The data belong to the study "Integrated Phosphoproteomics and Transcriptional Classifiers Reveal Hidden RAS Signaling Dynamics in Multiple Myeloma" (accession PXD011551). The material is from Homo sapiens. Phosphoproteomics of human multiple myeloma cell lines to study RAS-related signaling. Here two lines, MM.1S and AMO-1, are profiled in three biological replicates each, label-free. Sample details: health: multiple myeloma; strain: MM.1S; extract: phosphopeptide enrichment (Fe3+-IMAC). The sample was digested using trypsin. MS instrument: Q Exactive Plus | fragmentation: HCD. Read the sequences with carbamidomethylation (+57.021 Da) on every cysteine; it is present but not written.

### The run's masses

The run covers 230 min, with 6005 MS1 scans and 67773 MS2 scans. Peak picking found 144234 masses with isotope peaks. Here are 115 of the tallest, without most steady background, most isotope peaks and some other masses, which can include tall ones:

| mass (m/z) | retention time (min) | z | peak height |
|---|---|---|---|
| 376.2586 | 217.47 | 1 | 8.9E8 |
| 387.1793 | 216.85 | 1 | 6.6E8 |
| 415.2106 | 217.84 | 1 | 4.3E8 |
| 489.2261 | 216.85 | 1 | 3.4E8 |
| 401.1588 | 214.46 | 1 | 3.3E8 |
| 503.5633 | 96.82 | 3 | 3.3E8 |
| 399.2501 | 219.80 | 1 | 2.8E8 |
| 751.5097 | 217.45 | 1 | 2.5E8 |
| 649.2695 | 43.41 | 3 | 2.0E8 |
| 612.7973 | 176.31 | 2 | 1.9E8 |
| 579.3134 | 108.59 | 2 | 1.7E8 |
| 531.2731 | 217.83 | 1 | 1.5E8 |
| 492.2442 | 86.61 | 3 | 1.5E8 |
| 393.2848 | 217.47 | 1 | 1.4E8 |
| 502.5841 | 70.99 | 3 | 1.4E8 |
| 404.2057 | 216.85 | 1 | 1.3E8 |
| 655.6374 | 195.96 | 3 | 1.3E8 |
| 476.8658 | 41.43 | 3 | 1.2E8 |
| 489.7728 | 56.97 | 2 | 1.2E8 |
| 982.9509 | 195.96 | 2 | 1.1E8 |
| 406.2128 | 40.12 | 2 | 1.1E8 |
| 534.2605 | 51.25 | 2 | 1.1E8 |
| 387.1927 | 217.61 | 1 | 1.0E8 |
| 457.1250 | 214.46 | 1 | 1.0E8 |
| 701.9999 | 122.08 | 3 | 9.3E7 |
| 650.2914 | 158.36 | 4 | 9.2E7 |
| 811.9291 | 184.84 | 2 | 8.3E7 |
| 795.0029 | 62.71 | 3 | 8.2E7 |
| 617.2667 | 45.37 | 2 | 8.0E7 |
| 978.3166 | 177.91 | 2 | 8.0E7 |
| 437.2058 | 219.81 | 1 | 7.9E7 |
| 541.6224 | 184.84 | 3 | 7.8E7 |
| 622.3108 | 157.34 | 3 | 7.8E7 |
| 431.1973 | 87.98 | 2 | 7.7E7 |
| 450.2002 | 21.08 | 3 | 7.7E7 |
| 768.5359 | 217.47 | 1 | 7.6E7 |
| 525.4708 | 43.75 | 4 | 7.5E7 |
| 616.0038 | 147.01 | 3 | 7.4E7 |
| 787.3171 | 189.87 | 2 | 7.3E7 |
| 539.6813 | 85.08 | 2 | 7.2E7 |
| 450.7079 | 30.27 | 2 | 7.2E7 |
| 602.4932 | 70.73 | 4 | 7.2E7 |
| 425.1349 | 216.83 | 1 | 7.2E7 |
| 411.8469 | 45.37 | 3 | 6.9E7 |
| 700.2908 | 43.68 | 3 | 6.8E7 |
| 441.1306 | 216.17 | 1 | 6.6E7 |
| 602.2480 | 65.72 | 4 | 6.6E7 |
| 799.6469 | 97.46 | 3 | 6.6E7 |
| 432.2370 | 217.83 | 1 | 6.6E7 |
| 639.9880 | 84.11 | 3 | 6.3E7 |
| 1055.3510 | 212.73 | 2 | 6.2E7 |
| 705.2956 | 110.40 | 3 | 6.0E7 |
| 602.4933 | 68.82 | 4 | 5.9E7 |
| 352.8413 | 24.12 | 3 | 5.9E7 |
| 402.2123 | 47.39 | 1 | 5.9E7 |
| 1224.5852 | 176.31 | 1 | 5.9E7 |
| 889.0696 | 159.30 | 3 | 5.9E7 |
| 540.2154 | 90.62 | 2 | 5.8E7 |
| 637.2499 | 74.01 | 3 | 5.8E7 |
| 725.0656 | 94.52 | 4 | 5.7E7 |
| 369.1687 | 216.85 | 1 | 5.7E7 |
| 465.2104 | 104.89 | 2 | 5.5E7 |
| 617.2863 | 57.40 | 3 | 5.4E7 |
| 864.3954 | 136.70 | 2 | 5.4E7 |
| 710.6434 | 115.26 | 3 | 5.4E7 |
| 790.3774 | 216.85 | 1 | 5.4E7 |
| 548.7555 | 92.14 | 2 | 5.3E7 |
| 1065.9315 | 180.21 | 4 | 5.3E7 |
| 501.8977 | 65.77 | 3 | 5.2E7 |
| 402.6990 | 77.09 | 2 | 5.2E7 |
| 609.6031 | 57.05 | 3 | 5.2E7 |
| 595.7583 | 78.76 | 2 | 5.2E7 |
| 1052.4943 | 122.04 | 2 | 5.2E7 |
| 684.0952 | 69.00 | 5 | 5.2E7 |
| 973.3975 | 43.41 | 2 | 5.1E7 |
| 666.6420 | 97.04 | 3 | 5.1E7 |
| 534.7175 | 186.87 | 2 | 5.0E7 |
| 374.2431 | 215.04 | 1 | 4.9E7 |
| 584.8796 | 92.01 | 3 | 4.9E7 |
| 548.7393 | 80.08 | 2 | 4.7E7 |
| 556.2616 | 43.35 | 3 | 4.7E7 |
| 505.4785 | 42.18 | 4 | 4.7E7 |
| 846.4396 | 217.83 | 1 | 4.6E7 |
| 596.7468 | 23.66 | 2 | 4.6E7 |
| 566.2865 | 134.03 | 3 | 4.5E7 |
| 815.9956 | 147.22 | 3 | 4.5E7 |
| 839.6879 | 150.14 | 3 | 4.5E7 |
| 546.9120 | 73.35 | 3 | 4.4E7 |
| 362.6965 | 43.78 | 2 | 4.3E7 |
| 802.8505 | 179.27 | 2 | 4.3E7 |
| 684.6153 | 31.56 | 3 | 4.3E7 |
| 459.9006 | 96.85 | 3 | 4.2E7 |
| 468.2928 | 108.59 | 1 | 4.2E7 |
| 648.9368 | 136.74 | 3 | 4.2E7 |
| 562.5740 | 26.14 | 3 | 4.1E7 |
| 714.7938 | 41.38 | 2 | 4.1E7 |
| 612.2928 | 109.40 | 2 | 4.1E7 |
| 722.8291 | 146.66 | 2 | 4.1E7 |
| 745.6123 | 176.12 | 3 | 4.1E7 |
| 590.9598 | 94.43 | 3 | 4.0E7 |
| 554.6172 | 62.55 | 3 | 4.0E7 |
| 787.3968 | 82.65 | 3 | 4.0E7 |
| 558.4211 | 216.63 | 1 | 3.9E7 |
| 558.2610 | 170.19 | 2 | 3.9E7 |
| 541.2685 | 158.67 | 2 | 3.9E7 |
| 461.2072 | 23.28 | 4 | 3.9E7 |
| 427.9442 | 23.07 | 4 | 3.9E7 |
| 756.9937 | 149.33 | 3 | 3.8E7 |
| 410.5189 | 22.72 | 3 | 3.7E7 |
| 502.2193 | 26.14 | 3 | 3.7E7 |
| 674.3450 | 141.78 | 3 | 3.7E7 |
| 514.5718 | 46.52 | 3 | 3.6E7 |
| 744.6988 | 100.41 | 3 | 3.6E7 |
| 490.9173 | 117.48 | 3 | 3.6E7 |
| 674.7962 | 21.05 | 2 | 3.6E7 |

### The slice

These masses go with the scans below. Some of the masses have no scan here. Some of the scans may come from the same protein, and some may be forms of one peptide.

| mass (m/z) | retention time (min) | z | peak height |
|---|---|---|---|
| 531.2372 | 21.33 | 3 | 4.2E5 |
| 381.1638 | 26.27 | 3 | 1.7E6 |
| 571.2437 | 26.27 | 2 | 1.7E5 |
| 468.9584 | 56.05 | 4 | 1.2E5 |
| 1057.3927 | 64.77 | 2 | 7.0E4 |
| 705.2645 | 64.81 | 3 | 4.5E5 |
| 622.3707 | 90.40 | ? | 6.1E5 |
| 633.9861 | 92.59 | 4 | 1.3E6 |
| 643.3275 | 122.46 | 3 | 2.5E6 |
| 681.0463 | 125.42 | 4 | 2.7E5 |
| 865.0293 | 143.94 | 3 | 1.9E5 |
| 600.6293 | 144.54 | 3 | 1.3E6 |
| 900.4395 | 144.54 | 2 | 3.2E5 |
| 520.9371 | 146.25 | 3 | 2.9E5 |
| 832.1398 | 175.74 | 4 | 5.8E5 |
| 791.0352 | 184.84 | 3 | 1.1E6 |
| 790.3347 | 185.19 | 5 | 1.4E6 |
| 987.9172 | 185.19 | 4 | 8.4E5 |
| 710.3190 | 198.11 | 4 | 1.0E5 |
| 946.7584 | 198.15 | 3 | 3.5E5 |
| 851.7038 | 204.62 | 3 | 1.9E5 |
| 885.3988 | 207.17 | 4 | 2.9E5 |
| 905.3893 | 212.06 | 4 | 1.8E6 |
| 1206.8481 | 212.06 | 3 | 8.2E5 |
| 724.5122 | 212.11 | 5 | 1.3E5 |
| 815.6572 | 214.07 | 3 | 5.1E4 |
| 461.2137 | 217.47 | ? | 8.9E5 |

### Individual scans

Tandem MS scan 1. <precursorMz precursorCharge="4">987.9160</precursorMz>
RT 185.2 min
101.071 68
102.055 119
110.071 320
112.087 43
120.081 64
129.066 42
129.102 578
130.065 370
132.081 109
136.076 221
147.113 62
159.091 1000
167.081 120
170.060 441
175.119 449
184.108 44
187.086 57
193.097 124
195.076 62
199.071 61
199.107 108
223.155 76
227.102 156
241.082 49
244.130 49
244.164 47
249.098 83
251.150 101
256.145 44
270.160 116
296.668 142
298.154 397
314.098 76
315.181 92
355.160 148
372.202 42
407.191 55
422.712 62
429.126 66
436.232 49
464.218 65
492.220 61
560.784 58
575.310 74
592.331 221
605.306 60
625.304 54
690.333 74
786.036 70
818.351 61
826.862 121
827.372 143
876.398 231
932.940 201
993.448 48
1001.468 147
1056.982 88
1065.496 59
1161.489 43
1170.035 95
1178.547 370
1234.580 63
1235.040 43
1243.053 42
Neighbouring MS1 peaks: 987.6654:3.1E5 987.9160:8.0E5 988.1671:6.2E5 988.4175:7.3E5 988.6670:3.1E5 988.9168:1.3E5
Assigned peaks:
imm Q: 101.07
imm E: 102.06
imm H: 110.07
imm R-NH3: 112.09
imm F: 120.08
imm Y: 136.08
imm W: 159.09
y1: 175.12
internal EP-CO: 199.11
internal HL-CO: 223.16
internal EP: 227.10
internal HL: 251.15
y4++: 296.67
b2-NH3: 298.15
b2: 315.18
internal PEQ: 355.16
b3: 372.20
y6++: 422.71
internal PEQH: 492.22
y8++: 560.78
y4: 592.33
internal PEQHL: 605.31
y9++: 625.30
y5-NH3: 690.33
y18+++: 786.04
y12-NH3++: 818.35
y12++: 826.86
y13++: 876.40
y14++: 932.94
y15++: 1001.47
y16-NH3++: 1056.98
y16++: 1065.50
y18-NH3++: 1170.04
y18++: 1178.55
Possible peptides:
  WKGYDS[Phospho]EDDTWEPEQHLVNCEEYIHDFNRR picked at isotope +1 (prob. 55%)
  WKGYDSEDDT[Phospho]WEPEQHLVNCEEYIHDFNRR picked at isotope +1 (prob. 20%)
  WKGY[Phospho]DSEDDTWEPEQHLVNCEEYIHDFNRR picked at isotope +1 (prob. 15%)
Same sequence; the site is what is uncertain.

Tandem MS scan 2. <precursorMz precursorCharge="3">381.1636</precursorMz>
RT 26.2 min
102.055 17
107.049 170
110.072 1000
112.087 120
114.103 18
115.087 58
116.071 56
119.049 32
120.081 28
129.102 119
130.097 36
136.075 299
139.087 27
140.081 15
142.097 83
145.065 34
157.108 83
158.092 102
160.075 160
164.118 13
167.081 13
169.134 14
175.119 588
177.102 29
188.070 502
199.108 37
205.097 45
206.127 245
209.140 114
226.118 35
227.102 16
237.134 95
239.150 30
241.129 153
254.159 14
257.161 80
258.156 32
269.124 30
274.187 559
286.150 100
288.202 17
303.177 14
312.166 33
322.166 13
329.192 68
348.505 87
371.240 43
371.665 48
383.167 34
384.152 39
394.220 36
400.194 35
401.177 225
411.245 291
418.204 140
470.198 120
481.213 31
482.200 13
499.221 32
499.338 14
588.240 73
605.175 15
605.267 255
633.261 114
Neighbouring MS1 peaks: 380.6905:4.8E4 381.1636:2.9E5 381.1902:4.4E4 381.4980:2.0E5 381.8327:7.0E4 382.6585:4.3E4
Assigned peaks:
imm E: 102.06
imm H: 110.07
imm R-NH3: 112.09
imm Y: 136.08
y1-H2O: 157.11
y1-NH3: 158.09
y1: 175.12
y3++: 206.13
internal HV-CO: 209.14
internal HV: 237.13
y2-NH3: 257.16
a2: 258.16
b2-NH3: 269.12
y2: 274.19
b2: 286.15
y5-H3PO4++: 322.17
prec-H3PO4+++: 348.51
b3-H2O: 383.17
b3-NH3: 384.15
y3-NH3: 394.22
b3: 401.18
y3: 411.25
b4-H3PO4: 470.20
b5-H3PO4: 633.26
Possible peptides:
  REDS[Phospho]YHVR (prob. 99%)

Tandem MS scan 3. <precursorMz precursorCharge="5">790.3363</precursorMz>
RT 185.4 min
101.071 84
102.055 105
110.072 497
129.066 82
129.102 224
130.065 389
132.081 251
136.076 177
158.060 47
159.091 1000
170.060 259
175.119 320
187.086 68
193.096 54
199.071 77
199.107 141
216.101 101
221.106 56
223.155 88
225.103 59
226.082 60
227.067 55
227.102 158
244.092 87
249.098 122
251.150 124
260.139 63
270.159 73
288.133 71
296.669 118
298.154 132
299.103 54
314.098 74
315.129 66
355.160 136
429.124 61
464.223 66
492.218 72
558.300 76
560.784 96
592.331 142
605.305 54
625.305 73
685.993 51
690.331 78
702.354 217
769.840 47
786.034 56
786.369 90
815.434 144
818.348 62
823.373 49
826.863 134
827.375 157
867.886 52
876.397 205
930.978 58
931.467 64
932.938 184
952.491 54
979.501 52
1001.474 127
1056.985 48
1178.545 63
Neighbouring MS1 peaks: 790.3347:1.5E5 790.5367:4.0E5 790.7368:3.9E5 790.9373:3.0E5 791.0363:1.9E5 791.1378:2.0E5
Assigned peaks:
imm Q: 101.07
imm E: 102.06
imm H: 110.07
imm Y: 136.08
imm W: 159.09
y1: 175.12
internal EP-CO: 199.11
internal HL-CO: 223.16
internal EP: 227.10
internal HL: 251.15
internal TW-CO: 260.14
internal TW: 288.13
y4++: 296.67
b2-NH3: 298.15
internal PEQ: 355.16
internal PEQH: 492.22
y8++: 560.78
y4: 592.33
internal PEQHL: 605.31
y9++: 625.31
y5-NH3: 690.33
y11++: 769.84
y18+++: 786.03
y18+++ M+1: 786.37
y12-NH3++: 818.35
y12++: 826.86
y13-NH3++: 867.89
y13++: 876.40
y14++: 932.94
y15++: 1001.47
y16-NH3++: 1056.99
y18++: 1178.55
Possible peptides:
  WKGYDS[Phospho]EDDTWEPEQHLVNCEEYIHDFNRR (prob. 50%)
  WKGYDSEDDT[Phospho]WEPEQHLVNCEEYIHDFNRR (prob. 20%)
  WKGY[Phospho]DSEDDTWEPEQHLVNCEEYIHDFNRR (prob. 20%)
Same sequence; the site is what is uncertain.

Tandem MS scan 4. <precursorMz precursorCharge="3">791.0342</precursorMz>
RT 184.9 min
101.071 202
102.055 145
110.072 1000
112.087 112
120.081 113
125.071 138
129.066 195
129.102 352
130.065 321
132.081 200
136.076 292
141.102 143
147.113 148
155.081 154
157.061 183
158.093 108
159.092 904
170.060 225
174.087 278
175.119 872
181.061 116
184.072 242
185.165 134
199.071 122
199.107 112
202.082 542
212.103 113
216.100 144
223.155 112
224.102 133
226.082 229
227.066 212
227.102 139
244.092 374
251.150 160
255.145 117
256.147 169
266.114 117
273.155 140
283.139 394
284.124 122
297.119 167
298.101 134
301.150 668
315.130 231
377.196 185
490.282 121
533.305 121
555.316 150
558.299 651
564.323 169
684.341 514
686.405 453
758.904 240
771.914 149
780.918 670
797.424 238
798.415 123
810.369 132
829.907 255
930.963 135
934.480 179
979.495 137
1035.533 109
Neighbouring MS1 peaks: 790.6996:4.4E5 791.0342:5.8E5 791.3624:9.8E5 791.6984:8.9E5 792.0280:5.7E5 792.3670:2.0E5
Assigned peaks:
a1: 101.07
imm E: 102.06
imm H: 110.07
imm R-NH3: 112.09
y1-NH3: 158.09
imm W: 159.09
y1: 175.12
internal GSG-H2O: 184.07
internal GSG: 202.08
a2: 216.10
internal HL-CO: 223.16
b2-H2O: 226.08
b2-NH3: 227.07
b2: 244.09
internal HL: 251.15
internal DAP: 284.12
b3-H2O: 297.12
b3-NH3: 298.10
internal GSGV: 301.15
b3: 315.13
y5: 558.30
y7-H3PO4: 684.34
y8-H3PO4: 797.42
y18-H3PO4++: 930.96
y9-H3PO4: 934.48
y19-H3PO4++: 979.50
y10-H3PO4: 1035.53
Possible peptides:
  QDAPPWGSGVELTHLGS[Phospho]PSAQR picked at isotope +1 (prob. 90%)

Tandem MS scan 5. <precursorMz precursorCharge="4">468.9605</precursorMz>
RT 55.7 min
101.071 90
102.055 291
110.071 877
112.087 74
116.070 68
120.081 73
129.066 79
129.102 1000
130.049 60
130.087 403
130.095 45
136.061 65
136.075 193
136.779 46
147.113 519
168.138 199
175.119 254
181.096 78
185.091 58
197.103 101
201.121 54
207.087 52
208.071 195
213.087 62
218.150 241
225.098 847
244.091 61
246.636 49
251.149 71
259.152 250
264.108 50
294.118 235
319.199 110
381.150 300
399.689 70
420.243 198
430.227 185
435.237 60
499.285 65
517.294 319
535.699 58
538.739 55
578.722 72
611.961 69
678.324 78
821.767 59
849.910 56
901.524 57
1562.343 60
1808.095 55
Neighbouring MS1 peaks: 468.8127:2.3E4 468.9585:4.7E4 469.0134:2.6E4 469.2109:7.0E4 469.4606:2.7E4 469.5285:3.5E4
Assigned peaks:
imm Q: 101.07
imm E: 102.06
imm H: 110.07
y1-H2O: 129.10
y1-NH3: 130.09
y1: 147.11
internal PS: 185.09
a2: 197.10
y2-NH3: 201.12
b2-H2O: 207.09
y2: 218.15
b2: 225.10
internal QD: 244.09
internal LH: 251.15
y5++: 259.15
b3-H2O: 294.12
y3: 319.20
b4-H3PO4: 381.15
y4: 420.24
internal PSLH: 435.24
y5-H2O: 499.29
y5: 517.29
b10++: 578.72
b7-H3PO4: 678.32
Possible peptides:
  SHSS[Phospho]PSLHQDEAPTTAK (prob. 50%)
  SHS[Phospho]SPSLHQDEAPTTAK (prob. 35%)
  SHSSPS[Phospho]LHQDEAPTTAK (prob. 10%)
Same sequence; the site is what is uncertain.

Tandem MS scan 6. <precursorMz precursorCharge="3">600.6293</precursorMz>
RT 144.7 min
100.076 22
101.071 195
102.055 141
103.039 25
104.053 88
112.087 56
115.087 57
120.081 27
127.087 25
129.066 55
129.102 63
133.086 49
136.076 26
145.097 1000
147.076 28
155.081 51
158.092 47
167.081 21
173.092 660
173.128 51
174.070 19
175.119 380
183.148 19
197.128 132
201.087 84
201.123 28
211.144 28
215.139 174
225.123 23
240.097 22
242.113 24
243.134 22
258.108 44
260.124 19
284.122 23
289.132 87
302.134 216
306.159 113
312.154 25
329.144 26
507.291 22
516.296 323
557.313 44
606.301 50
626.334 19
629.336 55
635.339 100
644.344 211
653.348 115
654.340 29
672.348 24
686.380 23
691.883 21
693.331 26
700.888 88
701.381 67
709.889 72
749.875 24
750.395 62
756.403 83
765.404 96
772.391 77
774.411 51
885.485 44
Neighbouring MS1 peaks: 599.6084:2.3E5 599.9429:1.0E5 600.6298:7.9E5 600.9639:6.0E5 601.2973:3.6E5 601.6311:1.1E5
Assigned peaks:
imm E: 102.06
imm M: 104.05
imm R-NH3: 112.09
a2: 145.10
b2-H2O: 155.08
y1-NH3: 158.09
b2: 173.09
internal IS-CO: 173.13
y1: 175.12
internal PI-CO: 183.15
internal AE: 201.09
internal IS: 201.12
internal PI: 211.14
internal EI-CO: 215.14
internal EI-H2O: 225.12
internal STA-H2O: 242.11
internal EI: 243.13
internal STA: 260.12
b3-H2O: 284.12
y2-NH3: 289.13
b3: 302.13
y2: 306.16
y4: 516.30
y10-H3PO4++: 557.31
y10++: 606.30
y12-H3PO4++: 644.34
y6-H3PO4: 672.35
y12++: 693.33
y13-H3PO4++: 700.89
y13++: 749.88
y14-H3PO4++: 765.40
Possible peptides:
  TAEISSTALRSS[Phospho]PIMR (prob. 80%)
  TAEISSTALRS[Phospho]SPIMR (prob. 15%)
Same sequence; the site is what is uncertain.

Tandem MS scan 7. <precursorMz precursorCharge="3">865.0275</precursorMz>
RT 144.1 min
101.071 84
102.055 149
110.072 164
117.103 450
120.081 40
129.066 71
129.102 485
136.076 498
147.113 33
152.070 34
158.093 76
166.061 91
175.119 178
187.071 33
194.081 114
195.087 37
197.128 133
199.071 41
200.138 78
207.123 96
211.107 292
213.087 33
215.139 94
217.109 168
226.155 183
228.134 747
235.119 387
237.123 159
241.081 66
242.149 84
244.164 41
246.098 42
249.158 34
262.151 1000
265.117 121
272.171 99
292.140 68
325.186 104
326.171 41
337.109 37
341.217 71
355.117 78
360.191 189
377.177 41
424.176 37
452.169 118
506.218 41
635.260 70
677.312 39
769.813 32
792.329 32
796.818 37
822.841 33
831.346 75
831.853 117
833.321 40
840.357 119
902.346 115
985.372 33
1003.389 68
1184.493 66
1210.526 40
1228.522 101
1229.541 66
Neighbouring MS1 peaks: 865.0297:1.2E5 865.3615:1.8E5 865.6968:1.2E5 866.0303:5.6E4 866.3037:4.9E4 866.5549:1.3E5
Assigned peaks:
imm Q: 101.07
imm E: 102.06
imm H: 110.07
imm Y: 136.08
y1-NH3: 158.09
y1: 175.12
a2: 200.14
b2-NH3: 211.11
b2: 228.13
y2: 262.15
internal PHG: 292.14
b3: 341.22
internal HGC: 355.12
y3: 377.18
internal PHGC: 452.17
y4: 506.22
y5: 635.26
y7-H3PO4: 833.32
Possible peptides:
  VQLTYLPHGCPKTS[Phospho]S[Phospho]EEEDSR (prob. 35%)
  VQLTY[Phospho]LPHGCPKTSS[Phospho]EEEDSR (prob. 20%)
  VQLTYLPHGCPKT[Phospho]SS[Phospho]EEEDSR (prob. 15%)
  VQLTY[Phospho]LPHGCPKTS[Phospho]SEEEDSR (prob. 5%)
Same sequence; the site is what is uncertain.

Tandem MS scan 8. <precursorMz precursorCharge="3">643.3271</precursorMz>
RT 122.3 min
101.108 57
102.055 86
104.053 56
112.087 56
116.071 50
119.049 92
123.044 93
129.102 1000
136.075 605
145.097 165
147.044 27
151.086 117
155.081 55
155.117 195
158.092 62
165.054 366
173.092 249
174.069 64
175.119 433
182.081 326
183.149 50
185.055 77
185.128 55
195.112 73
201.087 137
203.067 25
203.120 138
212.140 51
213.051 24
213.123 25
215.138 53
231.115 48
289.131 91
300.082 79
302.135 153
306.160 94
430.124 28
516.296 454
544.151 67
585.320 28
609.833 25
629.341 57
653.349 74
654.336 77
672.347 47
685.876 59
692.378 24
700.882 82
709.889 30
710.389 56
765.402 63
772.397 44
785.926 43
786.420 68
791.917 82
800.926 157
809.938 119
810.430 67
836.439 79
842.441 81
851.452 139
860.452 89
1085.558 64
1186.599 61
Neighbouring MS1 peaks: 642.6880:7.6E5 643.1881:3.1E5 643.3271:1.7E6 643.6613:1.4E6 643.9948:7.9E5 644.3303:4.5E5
Assigned peaks:
a1: 101.11
imm E: 102.06
imm M: 104.05
imm R-NH3: 112.09
y1-NH3: 158.09
y1: 175.12
b2-H2O: 212.14
b2-NH3: 213.12
y2-NH3: 289.13
internal TAE: 302.14
y2: 306.16
y4: 516.30
y5-H3PO4: 585.32
y6-H3PO4: 672.35
y13-H3PO4++: 700.88
y14-H3PO4++: 765.40
y15-H3PO4++: 800.93
y16-H3PO4++: 851.45
Possible peptides:
  KTAEISSTALRSS[Phospho]PIMR (prob. 70%)
  KTAEIS[Phospho]STALRSSPIMR (prob. 15%)
  KTAEISSTALRS[Phospho]SPIMR (prob. 10%)
  KT[Phospho]AEISSTALRSSPIMR (prob. 5%)
Same sequence; the site is what is uncertain.

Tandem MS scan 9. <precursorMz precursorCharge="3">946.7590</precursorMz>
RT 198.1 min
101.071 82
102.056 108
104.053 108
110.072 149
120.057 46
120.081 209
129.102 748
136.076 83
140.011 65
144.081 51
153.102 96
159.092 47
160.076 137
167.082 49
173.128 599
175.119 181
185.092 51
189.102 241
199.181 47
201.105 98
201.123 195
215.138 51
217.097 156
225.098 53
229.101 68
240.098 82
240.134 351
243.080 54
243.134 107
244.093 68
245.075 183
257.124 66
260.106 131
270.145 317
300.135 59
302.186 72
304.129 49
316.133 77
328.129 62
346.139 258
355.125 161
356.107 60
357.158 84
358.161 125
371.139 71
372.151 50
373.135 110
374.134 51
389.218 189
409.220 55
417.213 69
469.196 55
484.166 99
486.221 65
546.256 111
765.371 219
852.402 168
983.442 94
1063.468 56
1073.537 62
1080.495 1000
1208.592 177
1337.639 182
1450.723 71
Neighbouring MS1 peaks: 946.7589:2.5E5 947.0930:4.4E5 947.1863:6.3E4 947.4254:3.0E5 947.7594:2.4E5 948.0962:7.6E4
Assigned peaks:
imm Q: 101.07
imm E: 102.06
imm M: 104.05
imm F: 120.08
imm Y: 136.08
internal SP-H2O: 167.08
a2: 173.13
y1: 175.12
internal SP: 185.09
internal PM-CO: 201.11
b2: 201.12
internal EL-CO: 215.14
internal PM: 229.10
internal EL: 243.13
internal QD: 244.09
internal DE: 245.08
internal QQ: 257.12
internal MQ: 260.11
b3-H3PO4: 270.15
internal PMS: 316.13
internal QDE-H2O: 355.13
internal PMQ: 357.16
internal DEL: 358.16
internal QQD: 372.15
internal QDE: 373.14
y3: 409.22
b4-H3PO4: 417.21
internal QDEL: 486.22
b5-H3PO4: 546.26
y6: 765.37
y7: 852.40
y8: 983.44
y9-NH3: 1063.47
y9: 1080.50
y10: 1208.59
y11: 1337.64
y12: 1450.72
Possible peptides:
  SLS[Phospho]FEMQQDELIEKPMSPMQYAR (prob. 95%)
  S[Phospho]LSFEMQQDELIEKPMSPMQYAR (prob. 5%)
Same sequence; the site is what is uncertain.

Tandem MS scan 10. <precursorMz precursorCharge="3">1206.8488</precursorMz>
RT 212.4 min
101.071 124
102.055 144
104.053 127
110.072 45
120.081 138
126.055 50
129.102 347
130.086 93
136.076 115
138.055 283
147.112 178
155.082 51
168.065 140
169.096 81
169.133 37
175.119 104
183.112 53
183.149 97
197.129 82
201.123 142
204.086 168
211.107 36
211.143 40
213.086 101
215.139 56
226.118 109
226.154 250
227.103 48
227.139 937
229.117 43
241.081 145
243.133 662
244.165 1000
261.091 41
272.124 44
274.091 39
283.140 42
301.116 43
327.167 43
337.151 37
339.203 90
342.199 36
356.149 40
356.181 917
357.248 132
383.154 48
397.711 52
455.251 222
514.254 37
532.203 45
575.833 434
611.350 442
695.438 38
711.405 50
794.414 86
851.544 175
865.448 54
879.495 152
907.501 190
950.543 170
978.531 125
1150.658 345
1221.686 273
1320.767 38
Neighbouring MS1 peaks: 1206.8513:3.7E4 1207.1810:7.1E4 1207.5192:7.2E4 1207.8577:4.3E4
Assigned peaks:
imm Q: 101.07
imm E: 102.06
imm M: 104.05
y1-H2O: 129.10
y1-NH3: 130.09
y1: 147.11
internal AP: 169.10
internal TV-H2O: 183.11
internal PL-CO: 183.15
internal TV: 201.12
internal EV-H2O: 211.11
internal PL: 211.14
internal LE-CO: 215.14
y2-H2O: 226.15
b2: 227.14
internal EV: 229.12
internal LE: 243.13
y2: 244.17
internal ME: 261.09
internal VGD: 272.12
internal DGQ: 301.12
internal PLQ: 339.20
internal LEV: 342.20
b3: 356.18
y3: 357.25
b4: 455.25
y10++: 575.83
y11++: 611.35
y6: 695.44
y13++: 711.41
y7: 851.54
y10: 1150.66
y11: 1221.69
y12: 1320.77
Possible peptides:
  [Acetyl]-ALEVGDMEDGQLS[Phospho]DSDS[Phospho]DMTVAPSDRPLQLPK (prob. 35%)
  [Acetyl]-ALEVGDMEDGQLSDS[Phospho]DS[Phospho]DMTVAPSDRPLQLPK (prob. 25%)
  [Acetyl]-ALEVGDMEDGQLS[Phospho]DS[Phospho]DSDMTVAPSDRPLQLPK (prob. 25%)
Same sequence; the site is what is uncertain.

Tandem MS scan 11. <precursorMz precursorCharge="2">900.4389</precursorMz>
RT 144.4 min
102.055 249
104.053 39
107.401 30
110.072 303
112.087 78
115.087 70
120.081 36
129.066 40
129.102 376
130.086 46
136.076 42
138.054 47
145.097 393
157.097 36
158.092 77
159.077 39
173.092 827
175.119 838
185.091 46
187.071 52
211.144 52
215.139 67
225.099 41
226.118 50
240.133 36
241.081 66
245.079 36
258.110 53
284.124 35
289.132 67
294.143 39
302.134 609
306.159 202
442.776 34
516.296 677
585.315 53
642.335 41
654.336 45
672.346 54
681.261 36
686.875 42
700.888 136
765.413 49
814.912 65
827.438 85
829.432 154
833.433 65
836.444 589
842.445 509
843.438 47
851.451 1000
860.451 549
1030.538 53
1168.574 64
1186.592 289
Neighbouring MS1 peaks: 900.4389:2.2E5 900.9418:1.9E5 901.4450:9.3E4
Assigned peaks:
imm E: 102.06
imm M: 104.05
imm R-NH3: 112.09
a2: 145.10
y1-NH3: 158.09
b2: 173.09
y1: 175.12
internal PI: 211.14
b3-H2O: 284.12
y2-NH3: 289.13
b3: 302.13
y2: 306.16
y4: 516.30
y5-H3PO4: 585.32
b13-H3PO4++: 642.34
y6-H3PO4: 672.35
y13-H3PO4++: 700.89
y14-H3PO4++: 765.41
prec-H3PO4++: 851.45
Possible peptides:
  TAEISSTALRSS[Phospho]PIMR (prob. 85%)

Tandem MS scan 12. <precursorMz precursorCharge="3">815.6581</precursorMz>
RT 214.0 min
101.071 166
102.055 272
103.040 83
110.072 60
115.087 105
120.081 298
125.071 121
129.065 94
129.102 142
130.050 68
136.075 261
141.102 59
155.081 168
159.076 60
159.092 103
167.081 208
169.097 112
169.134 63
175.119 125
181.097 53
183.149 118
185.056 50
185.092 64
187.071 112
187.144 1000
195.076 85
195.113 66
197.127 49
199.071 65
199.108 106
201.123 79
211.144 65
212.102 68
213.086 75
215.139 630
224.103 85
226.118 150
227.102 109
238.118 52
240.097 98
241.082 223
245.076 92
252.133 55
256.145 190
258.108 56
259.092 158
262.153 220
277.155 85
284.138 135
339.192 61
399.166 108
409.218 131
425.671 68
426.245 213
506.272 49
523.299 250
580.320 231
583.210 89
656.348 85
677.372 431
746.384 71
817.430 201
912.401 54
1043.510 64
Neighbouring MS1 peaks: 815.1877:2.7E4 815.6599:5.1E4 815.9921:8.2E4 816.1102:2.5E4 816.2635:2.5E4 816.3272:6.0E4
Assigned peaks:
imm E: 102.06
internal PG: 155.08
imm W: 159.09
y1: 175.12
internal LP-CO: 183.15
a2: 187.14
internal PP: 195.11
b2-H2O: 197.13
internal PE-CO: 199.11
internal LP: 211.14
b2: 215.14
internal PE: 227.10
internal DE: 245.08
internal PGP: 252.13
internal PW-CO: 256.15
y5++: 262.15
internal PW: 284.14
y7++: 339.19
internal PWD: 399.17
y4-NH3: 409.22
y4: 426.25
y5-NH3: 506.27
y5: 523.30
y6: 580.32
y7: 677.37
y9-H3PO4: 817.43
Possible peptides:
  TLLPWDS[Phospho]DES[Phospho]PEAS[Phospho]PGPPGPR (prob. 75%)

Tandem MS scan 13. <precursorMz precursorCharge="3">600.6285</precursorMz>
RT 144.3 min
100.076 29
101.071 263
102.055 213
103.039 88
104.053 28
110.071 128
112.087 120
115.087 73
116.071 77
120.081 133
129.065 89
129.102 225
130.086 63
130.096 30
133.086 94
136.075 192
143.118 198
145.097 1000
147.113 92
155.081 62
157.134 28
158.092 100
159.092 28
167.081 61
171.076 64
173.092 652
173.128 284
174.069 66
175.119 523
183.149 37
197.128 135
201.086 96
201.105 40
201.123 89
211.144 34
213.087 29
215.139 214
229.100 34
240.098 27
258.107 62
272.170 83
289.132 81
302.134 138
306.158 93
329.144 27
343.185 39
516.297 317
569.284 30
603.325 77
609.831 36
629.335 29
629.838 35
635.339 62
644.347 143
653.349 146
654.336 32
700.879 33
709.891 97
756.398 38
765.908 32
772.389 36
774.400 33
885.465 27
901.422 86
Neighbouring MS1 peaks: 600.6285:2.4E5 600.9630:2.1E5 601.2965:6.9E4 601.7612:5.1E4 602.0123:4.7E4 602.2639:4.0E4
The same neutral mass as scan 11, in a different charge state and at about the same time. A modification may sit on another residue here, which would move the fragments between the two sites. Recurring here: scan 11's b2, b3, y1, y2 and y4.
Assigned peaks:
imm E: 102.06
imm M: 104.05
imm R-NH3: 112.09
a2: 145.10
b2-H2O: 155.08
y1-NH3: 158.09
b2: 173.09
y1: 175.12
internal PI-CO: 183.15
internal AE: 201.09
internal PI: 211.14
y2-NH3: 289.13
b3: 302.13
y2: 306.16
y4: 516.30
y5: 603.33
y11++: 609.83
y12-H3PO4++: 644.35
y13-H3PO4++: 700.88
Possible peptides:
  TAEIS[Phospho]STALRSSPIMR (prob. 80%)
  TAEISS[Phospho]TALRSSPIMR (prob. 5%)
  TAEISSTALRS[Phospho]SPIMR (prob. 5%)
Same sequence; the site is what is uncertain.

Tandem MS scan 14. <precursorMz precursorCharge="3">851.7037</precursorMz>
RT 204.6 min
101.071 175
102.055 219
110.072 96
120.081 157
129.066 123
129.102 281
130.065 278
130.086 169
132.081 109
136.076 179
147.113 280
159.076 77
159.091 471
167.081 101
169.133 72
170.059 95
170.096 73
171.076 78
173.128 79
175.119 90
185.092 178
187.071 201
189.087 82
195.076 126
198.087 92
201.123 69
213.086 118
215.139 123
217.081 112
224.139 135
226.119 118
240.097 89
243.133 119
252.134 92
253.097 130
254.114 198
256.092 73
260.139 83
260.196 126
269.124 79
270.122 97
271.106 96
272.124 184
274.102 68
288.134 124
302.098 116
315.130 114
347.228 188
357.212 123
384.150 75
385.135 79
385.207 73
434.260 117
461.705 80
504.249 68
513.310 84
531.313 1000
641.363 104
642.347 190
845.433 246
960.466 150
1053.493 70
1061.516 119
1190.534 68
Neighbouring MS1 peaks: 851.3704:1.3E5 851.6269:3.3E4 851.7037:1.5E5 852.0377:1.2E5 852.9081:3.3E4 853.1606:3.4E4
Assigned peaks:
imm Q: 101.07
imm E: 102.06
y1-H2O: 129.10
y1-NH3: 130.09
y1: 147.11
imm W: 159.09
internal PSS-H2O: 254.11
internal TDG-H2O: 256.09
a2: 260.14
y2: 260.20
b2-H2O: 270.12
internal PSS: 272.12
internal TDG: 274.10
b2: 288.13
internal DGE: 302.10
internal GEQ: 315.13
y3: 347.23
internal PSSL: 385.21
y4: 434.26
y5: 531.31
y6-H2O: 641.36
y6-NH3: 642.35
y8: 845.43
y9: 960.47
y10: 1061.52
Possible peptides:
  WTLDAS[Phospho]QSS[Phospho]LLETDGEQPSSLK picked at isotope +1 (prob. 35%)
  WTLDASQS[Phospho]S[Phospho]LLETDGEQPSSLK picked at isotope +1 (prob. 25%)
  WTLDAS[Phospho]QS[Phospho]SLLETDGEQPSSLK picked at isotope +1 (prob. 25%)
Same sequence; the site is what is uncertain.

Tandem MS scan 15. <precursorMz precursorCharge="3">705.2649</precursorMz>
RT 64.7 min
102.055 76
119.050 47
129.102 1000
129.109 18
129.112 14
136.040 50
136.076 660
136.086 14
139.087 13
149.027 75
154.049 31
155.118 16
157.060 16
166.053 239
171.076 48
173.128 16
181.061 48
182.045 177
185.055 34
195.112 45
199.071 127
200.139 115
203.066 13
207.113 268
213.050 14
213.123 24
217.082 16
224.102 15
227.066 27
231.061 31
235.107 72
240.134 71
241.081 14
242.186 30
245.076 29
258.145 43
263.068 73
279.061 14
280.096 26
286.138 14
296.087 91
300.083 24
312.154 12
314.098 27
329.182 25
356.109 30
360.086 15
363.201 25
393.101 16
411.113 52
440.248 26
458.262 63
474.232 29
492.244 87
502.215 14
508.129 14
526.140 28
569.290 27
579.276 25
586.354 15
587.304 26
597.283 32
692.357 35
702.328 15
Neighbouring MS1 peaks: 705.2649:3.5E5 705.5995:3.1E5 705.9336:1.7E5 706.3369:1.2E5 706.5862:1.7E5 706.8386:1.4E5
Assigned peaks:
imm E: 102.06
imm Y: 136.08
y1: 166.05
a2: 207.11
b2: 235.11
y2-NH3: 263.07
y2: 280.10
internal AKE: 329.18
b3: 363.20
internal KESL: 458.26
b4-H2O: 474.23
b4: 492.24
internal KEED: 502.22
b5: 579.28
b10++: 597.28
b6: 692.36
Possible peptides:
  YAKESLKEEDES[Phospho]DDDNM[Oxidation] (prob. 99%)

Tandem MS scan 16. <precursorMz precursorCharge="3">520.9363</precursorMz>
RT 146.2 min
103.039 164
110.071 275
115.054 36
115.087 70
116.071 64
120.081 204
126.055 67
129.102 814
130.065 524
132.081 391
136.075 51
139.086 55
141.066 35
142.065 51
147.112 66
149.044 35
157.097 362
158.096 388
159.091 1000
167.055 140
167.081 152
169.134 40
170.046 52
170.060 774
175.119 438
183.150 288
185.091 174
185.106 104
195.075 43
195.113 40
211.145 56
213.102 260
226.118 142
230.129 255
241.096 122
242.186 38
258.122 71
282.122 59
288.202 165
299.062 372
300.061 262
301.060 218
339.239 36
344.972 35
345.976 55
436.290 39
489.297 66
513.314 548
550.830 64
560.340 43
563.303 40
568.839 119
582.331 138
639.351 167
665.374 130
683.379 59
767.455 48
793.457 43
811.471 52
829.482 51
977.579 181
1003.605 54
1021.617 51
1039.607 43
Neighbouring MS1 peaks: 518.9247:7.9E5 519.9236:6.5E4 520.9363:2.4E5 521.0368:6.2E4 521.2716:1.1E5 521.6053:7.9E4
Assigned peaks:
imm W: 159.09
y1: 175.12
a2: 230.13
b2: 258.12
y2: 288.20
internal PLK: 339.24
internal PPLK: 436.29
y4: 513.31
y10++: 568.84
y5-H2O: 582.33
y6-H2O: 683.38
y7-H2O: 811.47
y7: 829.48
y9-H2O: 1021.62
y9: 1039.61
Possible peptides:
  WAS[Phospho]PPLKTSPQLR (prob. 95%)

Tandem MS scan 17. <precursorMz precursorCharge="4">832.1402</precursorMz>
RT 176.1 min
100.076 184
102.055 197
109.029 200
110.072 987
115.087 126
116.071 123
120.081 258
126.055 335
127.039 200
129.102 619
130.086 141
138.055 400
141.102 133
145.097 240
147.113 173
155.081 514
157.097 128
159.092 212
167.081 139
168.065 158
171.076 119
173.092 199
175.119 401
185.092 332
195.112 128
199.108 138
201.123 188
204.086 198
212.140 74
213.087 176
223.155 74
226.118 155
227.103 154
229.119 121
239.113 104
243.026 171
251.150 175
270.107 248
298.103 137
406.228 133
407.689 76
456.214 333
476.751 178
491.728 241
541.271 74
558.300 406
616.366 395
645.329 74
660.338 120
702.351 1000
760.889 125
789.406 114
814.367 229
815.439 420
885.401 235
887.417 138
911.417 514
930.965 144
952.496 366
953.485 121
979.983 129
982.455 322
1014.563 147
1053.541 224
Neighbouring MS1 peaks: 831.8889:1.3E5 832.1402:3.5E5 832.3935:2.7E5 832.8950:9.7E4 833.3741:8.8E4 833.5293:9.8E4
Assigned peaks:
imm E: 102.06
imm H: 110.07
a2: 145.10
b2-H2O: 155.08
imm W: 159.09
b2: 173.09
y1: 175.12
b3-H2O: 270.11
y9++: 476.75
y5-NH3: 541.27
y5: 558.30
y6: 645.33
y7: 702.35
y15-H3PO4++: 760.89
y16-H3PO4++: 789.41
y8: 815.44
y18-H3PO4++: 930.97
y9: 952.50
y10: 1053.54
Possible peptides:
  ATDPPESTRQDAPPWGS[Phospho]GVELTHLGSPSAQR picked at isotope +1 (prob. 85%)

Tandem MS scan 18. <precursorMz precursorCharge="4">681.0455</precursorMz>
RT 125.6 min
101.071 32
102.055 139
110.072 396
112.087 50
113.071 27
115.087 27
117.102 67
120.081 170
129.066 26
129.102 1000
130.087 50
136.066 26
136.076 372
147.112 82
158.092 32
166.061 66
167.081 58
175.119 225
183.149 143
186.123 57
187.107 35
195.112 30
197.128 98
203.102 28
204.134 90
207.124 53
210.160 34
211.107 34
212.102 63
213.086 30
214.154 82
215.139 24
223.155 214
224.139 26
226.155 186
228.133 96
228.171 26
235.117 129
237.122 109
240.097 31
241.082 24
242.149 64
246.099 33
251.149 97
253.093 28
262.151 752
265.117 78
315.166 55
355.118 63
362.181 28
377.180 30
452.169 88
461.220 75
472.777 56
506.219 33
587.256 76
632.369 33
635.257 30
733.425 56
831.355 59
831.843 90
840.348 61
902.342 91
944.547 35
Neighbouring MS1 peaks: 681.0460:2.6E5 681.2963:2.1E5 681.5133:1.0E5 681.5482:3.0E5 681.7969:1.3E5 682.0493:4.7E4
Assigned peaks:
imm Q: 101.07
imm E: 102.06
imm H: 110.07
imm R-NH3: 112.09
imm Y: 136.08
y1-NH3: 158.09
y1: 175.12
b2-H2O: 210.16
b4-H2O++: 226.16
b2: 228.17
y2: 262.15
internal HGC: 355.12
y3: 377.18
internal PHGC: 452.17
y4: 506.22
y5: 635.26
b6: 733.43
Possible peptides:
  KVQLTYLPHGCPKTS[Phospho]S[Phospho]EEEDSR (prob. 35%)
  KVQLTYLPHGCPKT[Phospho]SS[Phospho]EEEDSR (prob. 20%)
  KVQLTYLPHGCPKT[Phospho]S[Phospho]SEEEDSR (prob. 15%)
Same sequence; the site is what is uncertain.

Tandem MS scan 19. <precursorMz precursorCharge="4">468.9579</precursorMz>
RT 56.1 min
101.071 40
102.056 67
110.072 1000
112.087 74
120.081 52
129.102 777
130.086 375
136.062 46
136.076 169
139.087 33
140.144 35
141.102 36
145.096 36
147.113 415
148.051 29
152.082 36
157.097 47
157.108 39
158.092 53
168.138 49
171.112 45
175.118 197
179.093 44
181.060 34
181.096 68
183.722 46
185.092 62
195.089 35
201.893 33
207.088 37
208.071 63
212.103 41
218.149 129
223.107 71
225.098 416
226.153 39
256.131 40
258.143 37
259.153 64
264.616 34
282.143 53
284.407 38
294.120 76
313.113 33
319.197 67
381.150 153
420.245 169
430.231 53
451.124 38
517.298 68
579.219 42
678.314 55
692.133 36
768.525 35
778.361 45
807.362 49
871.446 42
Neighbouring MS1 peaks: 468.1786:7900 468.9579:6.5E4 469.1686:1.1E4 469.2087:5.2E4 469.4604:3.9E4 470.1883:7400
Assigned peaks:
imm Q: 101.07
imm E: 102.06
imm H: 110.07
y1-H2O: 129.10
y1-NH3: 130.09
y1: 147.11
internal PS-CO: 157.10
internal PS: 185.09
b2-H2O: 207.09
y2: 218.15
b2: 225.10
y5++: 259.15
b3-H2O: 294.12
y3: 319.20
b4-H3PO4: 381.15
y4: 420.25
y5: 517.30
b7-H3PO4: 678.31
Possible peptides:
  SHSS[Phospho]PSLHQDEAPTTAK (prob. 60%)
  SHS[Phospho]SPSLHQDEAPTTAK (prob. 30%)
  SHSSPS[Phospho]LHQDEAPTTAK (prob. 10%)
Same sequence; the site is what is uncertain.

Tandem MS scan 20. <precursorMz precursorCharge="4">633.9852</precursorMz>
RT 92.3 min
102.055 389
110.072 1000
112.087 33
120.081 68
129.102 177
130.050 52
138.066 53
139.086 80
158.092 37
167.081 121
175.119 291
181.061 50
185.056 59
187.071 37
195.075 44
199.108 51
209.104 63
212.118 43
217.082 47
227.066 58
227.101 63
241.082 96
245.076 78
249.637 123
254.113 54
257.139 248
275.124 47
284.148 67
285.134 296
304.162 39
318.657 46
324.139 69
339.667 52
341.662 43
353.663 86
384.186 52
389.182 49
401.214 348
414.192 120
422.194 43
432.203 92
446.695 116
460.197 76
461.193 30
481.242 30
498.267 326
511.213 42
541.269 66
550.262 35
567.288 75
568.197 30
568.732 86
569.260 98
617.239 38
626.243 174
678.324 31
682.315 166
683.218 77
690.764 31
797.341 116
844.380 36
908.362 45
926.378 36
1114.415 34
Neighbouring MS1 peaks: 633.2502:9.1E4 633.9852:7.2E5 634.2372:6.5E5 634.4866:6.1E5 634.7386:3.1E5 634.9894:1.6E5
Assigned peaks:
imm E: 102.06
imm H: 110.07
imm R-NH3: 112.09
imm F: 120.08
y1-NH3: 158.09
y1: 175.12
internal AD: 187.07
internal PE-CO: 199.11
internal HA: 209.10
internal DE-CO: 217.08
internal DE-H2O: 227.07
internal PE: 227.10
internal DE: 245.08
y4++: 249.64
a2: 257.14
internal HH: 275.12
y5-H3PO4++: 284.15
b2: 285.13
y2: 304.16
y6-H3PO4++: 341.66
b5++: 353.66
y3-NH3: 384.19
b6++: 389.18
y3: 401.21
b3-H2O: 414.19
internal FHH: 422.19
b3: 432.20
b7++: 446.70
y4-NH3: 481.24
y4: 498.27
b8++: 511.21
a4: 541.27
y5-H3PO4: 567.29
y9-H2O++: 568.20
b9++: 568.73
b4: 569.26
b10-H2O++: 617.24
b10++: 626.24
y6-H3PO4: 682.32
b11++: 690.76
y7-H3PO4: 797.34
y8-H3PO4: 926.38
Possible peptides:
  HFFHHADEDDEEEDDS[Phospho]PPER (prob. 99%)

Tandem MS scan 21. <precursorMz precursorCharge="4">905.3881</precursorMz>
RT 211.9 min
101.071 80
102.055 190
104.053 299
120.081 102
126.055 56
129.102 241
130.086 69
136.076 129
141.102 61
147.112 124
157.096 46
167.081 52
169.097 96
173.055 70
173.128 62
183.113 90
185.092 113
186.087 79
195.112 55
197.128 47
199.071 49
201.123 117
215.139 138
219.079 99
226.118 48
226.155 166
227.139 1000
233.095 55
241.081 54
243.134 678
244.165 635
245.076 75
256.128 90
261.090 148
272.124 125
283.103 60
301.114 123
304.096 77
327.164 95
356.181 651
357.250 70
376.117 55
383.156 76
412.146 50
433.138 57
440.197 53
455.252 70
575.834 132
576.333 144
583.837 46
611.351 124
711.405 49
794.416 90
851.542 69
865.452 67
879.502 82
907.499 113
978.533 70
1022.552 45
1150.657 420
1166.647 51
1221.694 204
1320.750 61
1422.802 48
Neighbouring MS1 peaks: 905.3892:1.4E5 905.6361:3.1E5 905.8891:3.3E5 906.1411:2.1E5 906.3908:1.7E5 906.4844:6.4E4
Assigned peaks:
imm Q: 101.07
imm E: 102.06
imm M: 104.05
y1-H2O: 129.10
y1-NH3: 130.09
internal AP-CO: 141.10
y1: 147.11
internal VG: 157.10
internal PS-H2O: 167.08
internal AP: 169.10
internal GD: 173.06
internal TV-CO: 173.13
internal TV-H2O: 183.11
internal PS: 185.09
internal GQ: 186.09
internal TV: 201.12
internal LE-CO: 215.14
y2-H2O: 226.16
b2: 227.14
internal MT: 233.10
internal LE: 243.13
y2: 244.17
internal ED: 245.08
internal APS: 256.13
internal ME: 261.09
internal VGD: 272.12
internal DGQ: 301.11
internal GDM: 304.10
b3: 356.18
y3: 357.25
internal DME: 376.12
internal GDME: 433.14
b4: 455.25
y10++: 575.83
y10++ M+1: 576.33
y11++: 611.35
y13++: 711.41
y7: 851.54
y10: 1150.66
y11: 1221.69
y12: 1320.75
Possible peptides:
  [Acetyl]-ALEVGDMEDGQLS[Phospho]DS[Phospho]DSDMTVAPSDRPLQLPK (prob. 35%)
  [Acetyl]-ALEVGDMEDGQLS[Phospho]DSDS[Phospho]DMTVAPSDRPLQLPK (prob. 30%)
  [Acetyl]-ALEVGDMEDGQLSDS[Phospho]DS[Phospho]DMTVAPSDRPLQLPK (prob. 25%)
Same sequence; the site is what is uncertain.

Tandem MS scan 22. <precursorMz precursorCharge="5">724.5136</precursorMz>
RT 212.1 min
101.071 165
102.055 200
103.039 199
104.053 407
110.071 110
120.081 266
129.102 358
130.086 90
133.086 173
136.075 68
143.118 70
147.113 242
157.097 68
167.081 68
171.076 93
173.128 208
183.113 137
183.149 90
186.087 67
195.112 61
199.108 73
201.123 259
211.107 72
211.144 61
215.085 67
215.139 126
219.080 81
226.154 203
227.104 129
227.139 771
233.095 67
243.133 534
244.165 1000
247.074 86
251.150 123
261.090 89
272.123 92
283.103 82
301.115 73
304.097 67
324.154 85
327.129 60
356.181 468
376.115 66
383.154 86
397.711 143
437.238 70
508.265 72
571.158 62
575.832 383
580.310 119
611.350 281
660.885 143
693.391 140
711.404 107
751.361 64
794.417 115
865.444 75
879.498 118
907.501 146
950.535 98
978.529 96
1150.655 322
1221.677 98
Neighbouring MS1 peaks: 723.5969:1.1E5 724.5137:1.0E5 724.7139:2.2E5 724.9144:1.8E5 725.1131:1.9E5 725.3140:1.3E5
Assigned peaks:
imm Q: 101.07
imm E: 102.06
imm M: 104.05
y1-H2O: 129.10
y1-NH3: 130.09
y1: 147.11
internal VG: 157.10
internal TV-CO: 173.13
internal TV-H2O: 183.11
internal PL-CO: 183.15
internal GQ: 186.09
internal TV: 201.12
internal PL: 211.14
internal MT-H2O: 215.09
internal LE-CO: 215.14
internal DM-CO: 219.08
y2-H2O: 226.15
b2: 227.14
internal MT: 233.10
internal LE: 243.13
y2: 244.17
internal DM: 247.07
internal ME: 261.09
internal VGD: 272.12
internal DGQ: 301.12
internal GDM: 304.10
b3: 356.18
internal DME: 376.12
b4-H2O: 437.24
y10++: 575.83
y11++: 611.35
y12++: 660.89
y13++: 711.40
y10: 1150.66
Possible peptides:
  [Acetyl]-ALEVGDMEDGQLS[Phospho]DSDS[Phospho]DMTVAPSDRPLQLPK (prob. 30%)
  [Acetyl]-ALEVGDMEDGQLS[Phospho]DS[Phospho]DSDMTVAPSDRPLQLPK (prob. 30%)
  [Acetyl]-ALEVGDMEDGQLSDS[Phospho]DS[Phospho]DMTVAPSDRPLQLPK (prob. 25%)
Same sequence; the site is what is uncertain.

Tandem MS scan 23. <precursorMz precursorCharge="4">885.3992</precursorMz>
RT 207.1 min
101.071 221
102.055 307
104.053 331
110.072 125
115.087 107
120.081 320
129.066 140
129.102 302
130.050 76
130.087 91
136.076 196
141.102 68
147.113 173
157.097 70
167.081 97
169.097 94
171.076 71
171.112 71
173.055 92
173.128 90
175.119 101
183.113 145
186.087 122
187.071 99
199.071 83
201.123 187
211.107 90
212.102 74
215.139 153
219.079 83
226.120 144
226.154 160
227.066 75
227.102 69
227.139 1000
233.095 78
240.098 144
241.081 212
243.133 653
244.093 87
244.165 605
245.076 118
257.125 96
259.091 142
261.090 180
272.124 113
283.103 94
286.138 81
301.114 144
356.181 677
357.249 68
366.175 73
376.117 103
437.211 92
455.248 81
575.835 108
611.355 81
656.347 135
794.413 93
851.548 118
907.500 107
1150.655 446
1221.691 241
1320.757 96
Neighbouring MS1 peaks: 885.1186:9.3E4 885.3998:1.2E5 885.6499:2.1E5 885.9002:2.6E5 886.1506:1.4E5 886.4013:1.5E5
Assigned peaks:
imm Q: 101.07
imm E: 102.06
imm M: 104.05
y1-H2O: 129.10
y1-NH3: 130.09
y1: 147.11
y2-H2O: 226.15
b2: 227.14
y2: 244.17
internal VGD: 272.12
internal EVG: 286.14
internal DGQ: 301.11
b3: 356.18
y3: 357.25
internal DME: 376.12
b4: 455.25
y10++: 575.84
y11++: 611.36
y7: 851.55
y10: 1150.66
y11: 1221.69
y12: 1320.76
Possible peptides:
  [Acetyl]-ALEVGDMEDGQLS[Phospho]DSDSDMTVAPSDRPLQLPK (prob. 35%)
  [Acetyl]-ALEVGDMEDGQLSDS[Phospho]DSDMTVAPSDRPLQLPK (prob. 30%)
  [Acetyl]-ALEVGDMEDGQLSDSDS[Phospho]DMTVAPSDRPLQLPK (prob. 20%)
Same sequence; the site is what is uncertain.

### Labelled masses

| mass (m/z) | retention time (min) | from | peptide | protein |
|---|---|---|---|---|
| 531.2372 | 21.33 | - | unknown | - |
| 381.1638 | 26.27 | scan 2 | REDS[Phospho]YHVR | CLK2 |
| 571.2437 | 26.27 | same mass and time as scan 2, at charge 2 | REDS[Phospho]YHVR | CLK2 |
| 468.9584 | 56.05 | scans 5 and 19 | SHSS[Phospho]PSLHQDEAPTTAK (site uncertain) | PSD4 |
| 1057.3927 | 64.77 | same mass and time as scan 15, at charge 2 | YAKESLKEEDES[Phospho]DDDNM[Oxidation] | PSMA3 |
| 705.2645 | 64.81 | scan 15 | YAKESLKEEDES[Phospho]DDDNM[Oxidation] | PSMA3 |
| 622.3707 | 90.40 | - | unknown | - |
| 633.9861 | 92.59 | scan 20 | HFFHHADEDDEEEDDS[Phospho]PPER | PPIP5K2 |
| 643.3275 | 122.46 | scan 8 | KTAEISSTALRSS[Phospho]PIMR (site uncertain) | PPIP5K2 |
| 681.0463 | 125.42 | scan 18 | KVQLTYLPHGCPKTS[Phospho]S[Phospho]EEEDSR (only a guess) | PPIP5K2, if the peptide is right |
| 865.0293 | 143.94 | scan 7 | VQLTYLPHGCPKTS[Phospho]S[Phospho]EEEDSR (only a guess) | PPIP5K2, if the peptide is right |
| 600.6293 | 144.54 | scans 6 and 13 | TAEISSTALRSS[Phospho]PIMR (site uncertain) | PPIP5K2 |
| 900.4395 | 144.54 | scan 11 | TAEISSTALRSS[Phospho]PIMR | PPIP5K2 |
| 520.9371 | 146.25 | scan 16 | WAS[Phospho]PPLKTSPQLR | KMT2B |
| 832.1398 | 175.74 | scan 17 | ATDPPESTRQDAPPWGS[Phospho]GVELTHLGSPSAQR picked at isotope +1 | PSD4 |
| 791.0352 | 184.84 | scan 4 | QDAPPWGSGVELTHLGS[Phospho]PSAQR picked at isotope +1 | PSD4 |
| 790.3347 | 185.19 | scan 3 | WKGYDS[Phospho]EDDTWEPEQHLVNCEEYIHDFNRR (site uncertain) | CDYL |
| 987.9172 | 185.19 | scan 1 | WKGYDS[Phospho]EDDTWEPEQHLVNCEEYIHDFNRR picked at isotope +1 (site uncertain) | CDYL |
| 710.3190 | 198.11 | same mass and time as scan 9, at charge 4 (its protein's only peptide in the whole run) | SLS[Phospho]FEMQQDELIEKPMSPMQYAR (site uncertain) | IVNS1ABP (rests on one peptide) |
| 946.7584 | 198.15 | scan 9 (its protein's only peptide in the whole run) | SLS[Phospho]FEMQQDELIEKPMSPMQYAR (site uncertain) | IVNS1ABP (rests on one peptide) |
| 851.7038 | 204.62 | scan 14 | WTLDAS[Phospho]QSS[Phospho]LLETDGEQPSSLK picked at isotope +1 (site uncertain) | PSD4 |
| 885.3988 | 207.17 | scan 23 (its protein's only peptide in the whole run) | [Acetyl]-ALEVGDMEDGQLS[Phospho]DSDSDMTVAPSDRPLQLPK (site uncertain) | PHAX (rests on one peptide) |
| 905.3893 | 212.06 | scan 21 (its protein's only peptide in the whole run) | [Acetyl]-ALEVGDMEDGQLS[Phospho]DS[Phospho]DSDMTVAPSDRPLQLPK (site uncertain) | PHAX (rests on one peptide) |
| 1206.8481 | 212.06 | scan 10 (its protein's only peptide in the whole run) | [Acetyl]-ALEVGDMEDGQLS[Phospho]DSDS[Phospho]DMTVAPSDRPLQLPK (site uncertain) | PHAX (rests on one peptide) |
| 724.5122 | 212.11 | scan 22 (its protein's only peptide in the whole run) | [Acetyl]-ALEVGDMEDGQLS[Phospho]DSDS[Phospho]DMTVAPSDRPLQLPK (site uncertain) | PHAX (rests on one peptide) |
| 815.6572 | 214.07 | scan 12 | TLLPWDS[Phospho]DES[Phospho]PEAS[Phospho]PGPPGPR (uncertain) | KMT2B, if the peptide is right |
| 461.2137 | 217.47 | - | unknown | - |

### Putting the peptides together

- Scans 4, 5, 14, 17 and 19: 4 peptides of PH and SEC7 domain-containing protein 4 (PSD4, Q8NDX1). These scans cover residues 93-123, 483-504 and 1017-1033 of its 1056 residues.
- Scans 6, 8, 11, 13 and 20: 3 peptides of Inositol hexakisphosphate and diphosphoinositol-pentakisphosphate kinase 2 (PPIP5K2, O43314). These scans cover residues 23-42 and 1160-1176 of its 1243 residues. Scans 7 and 18 may belong here too.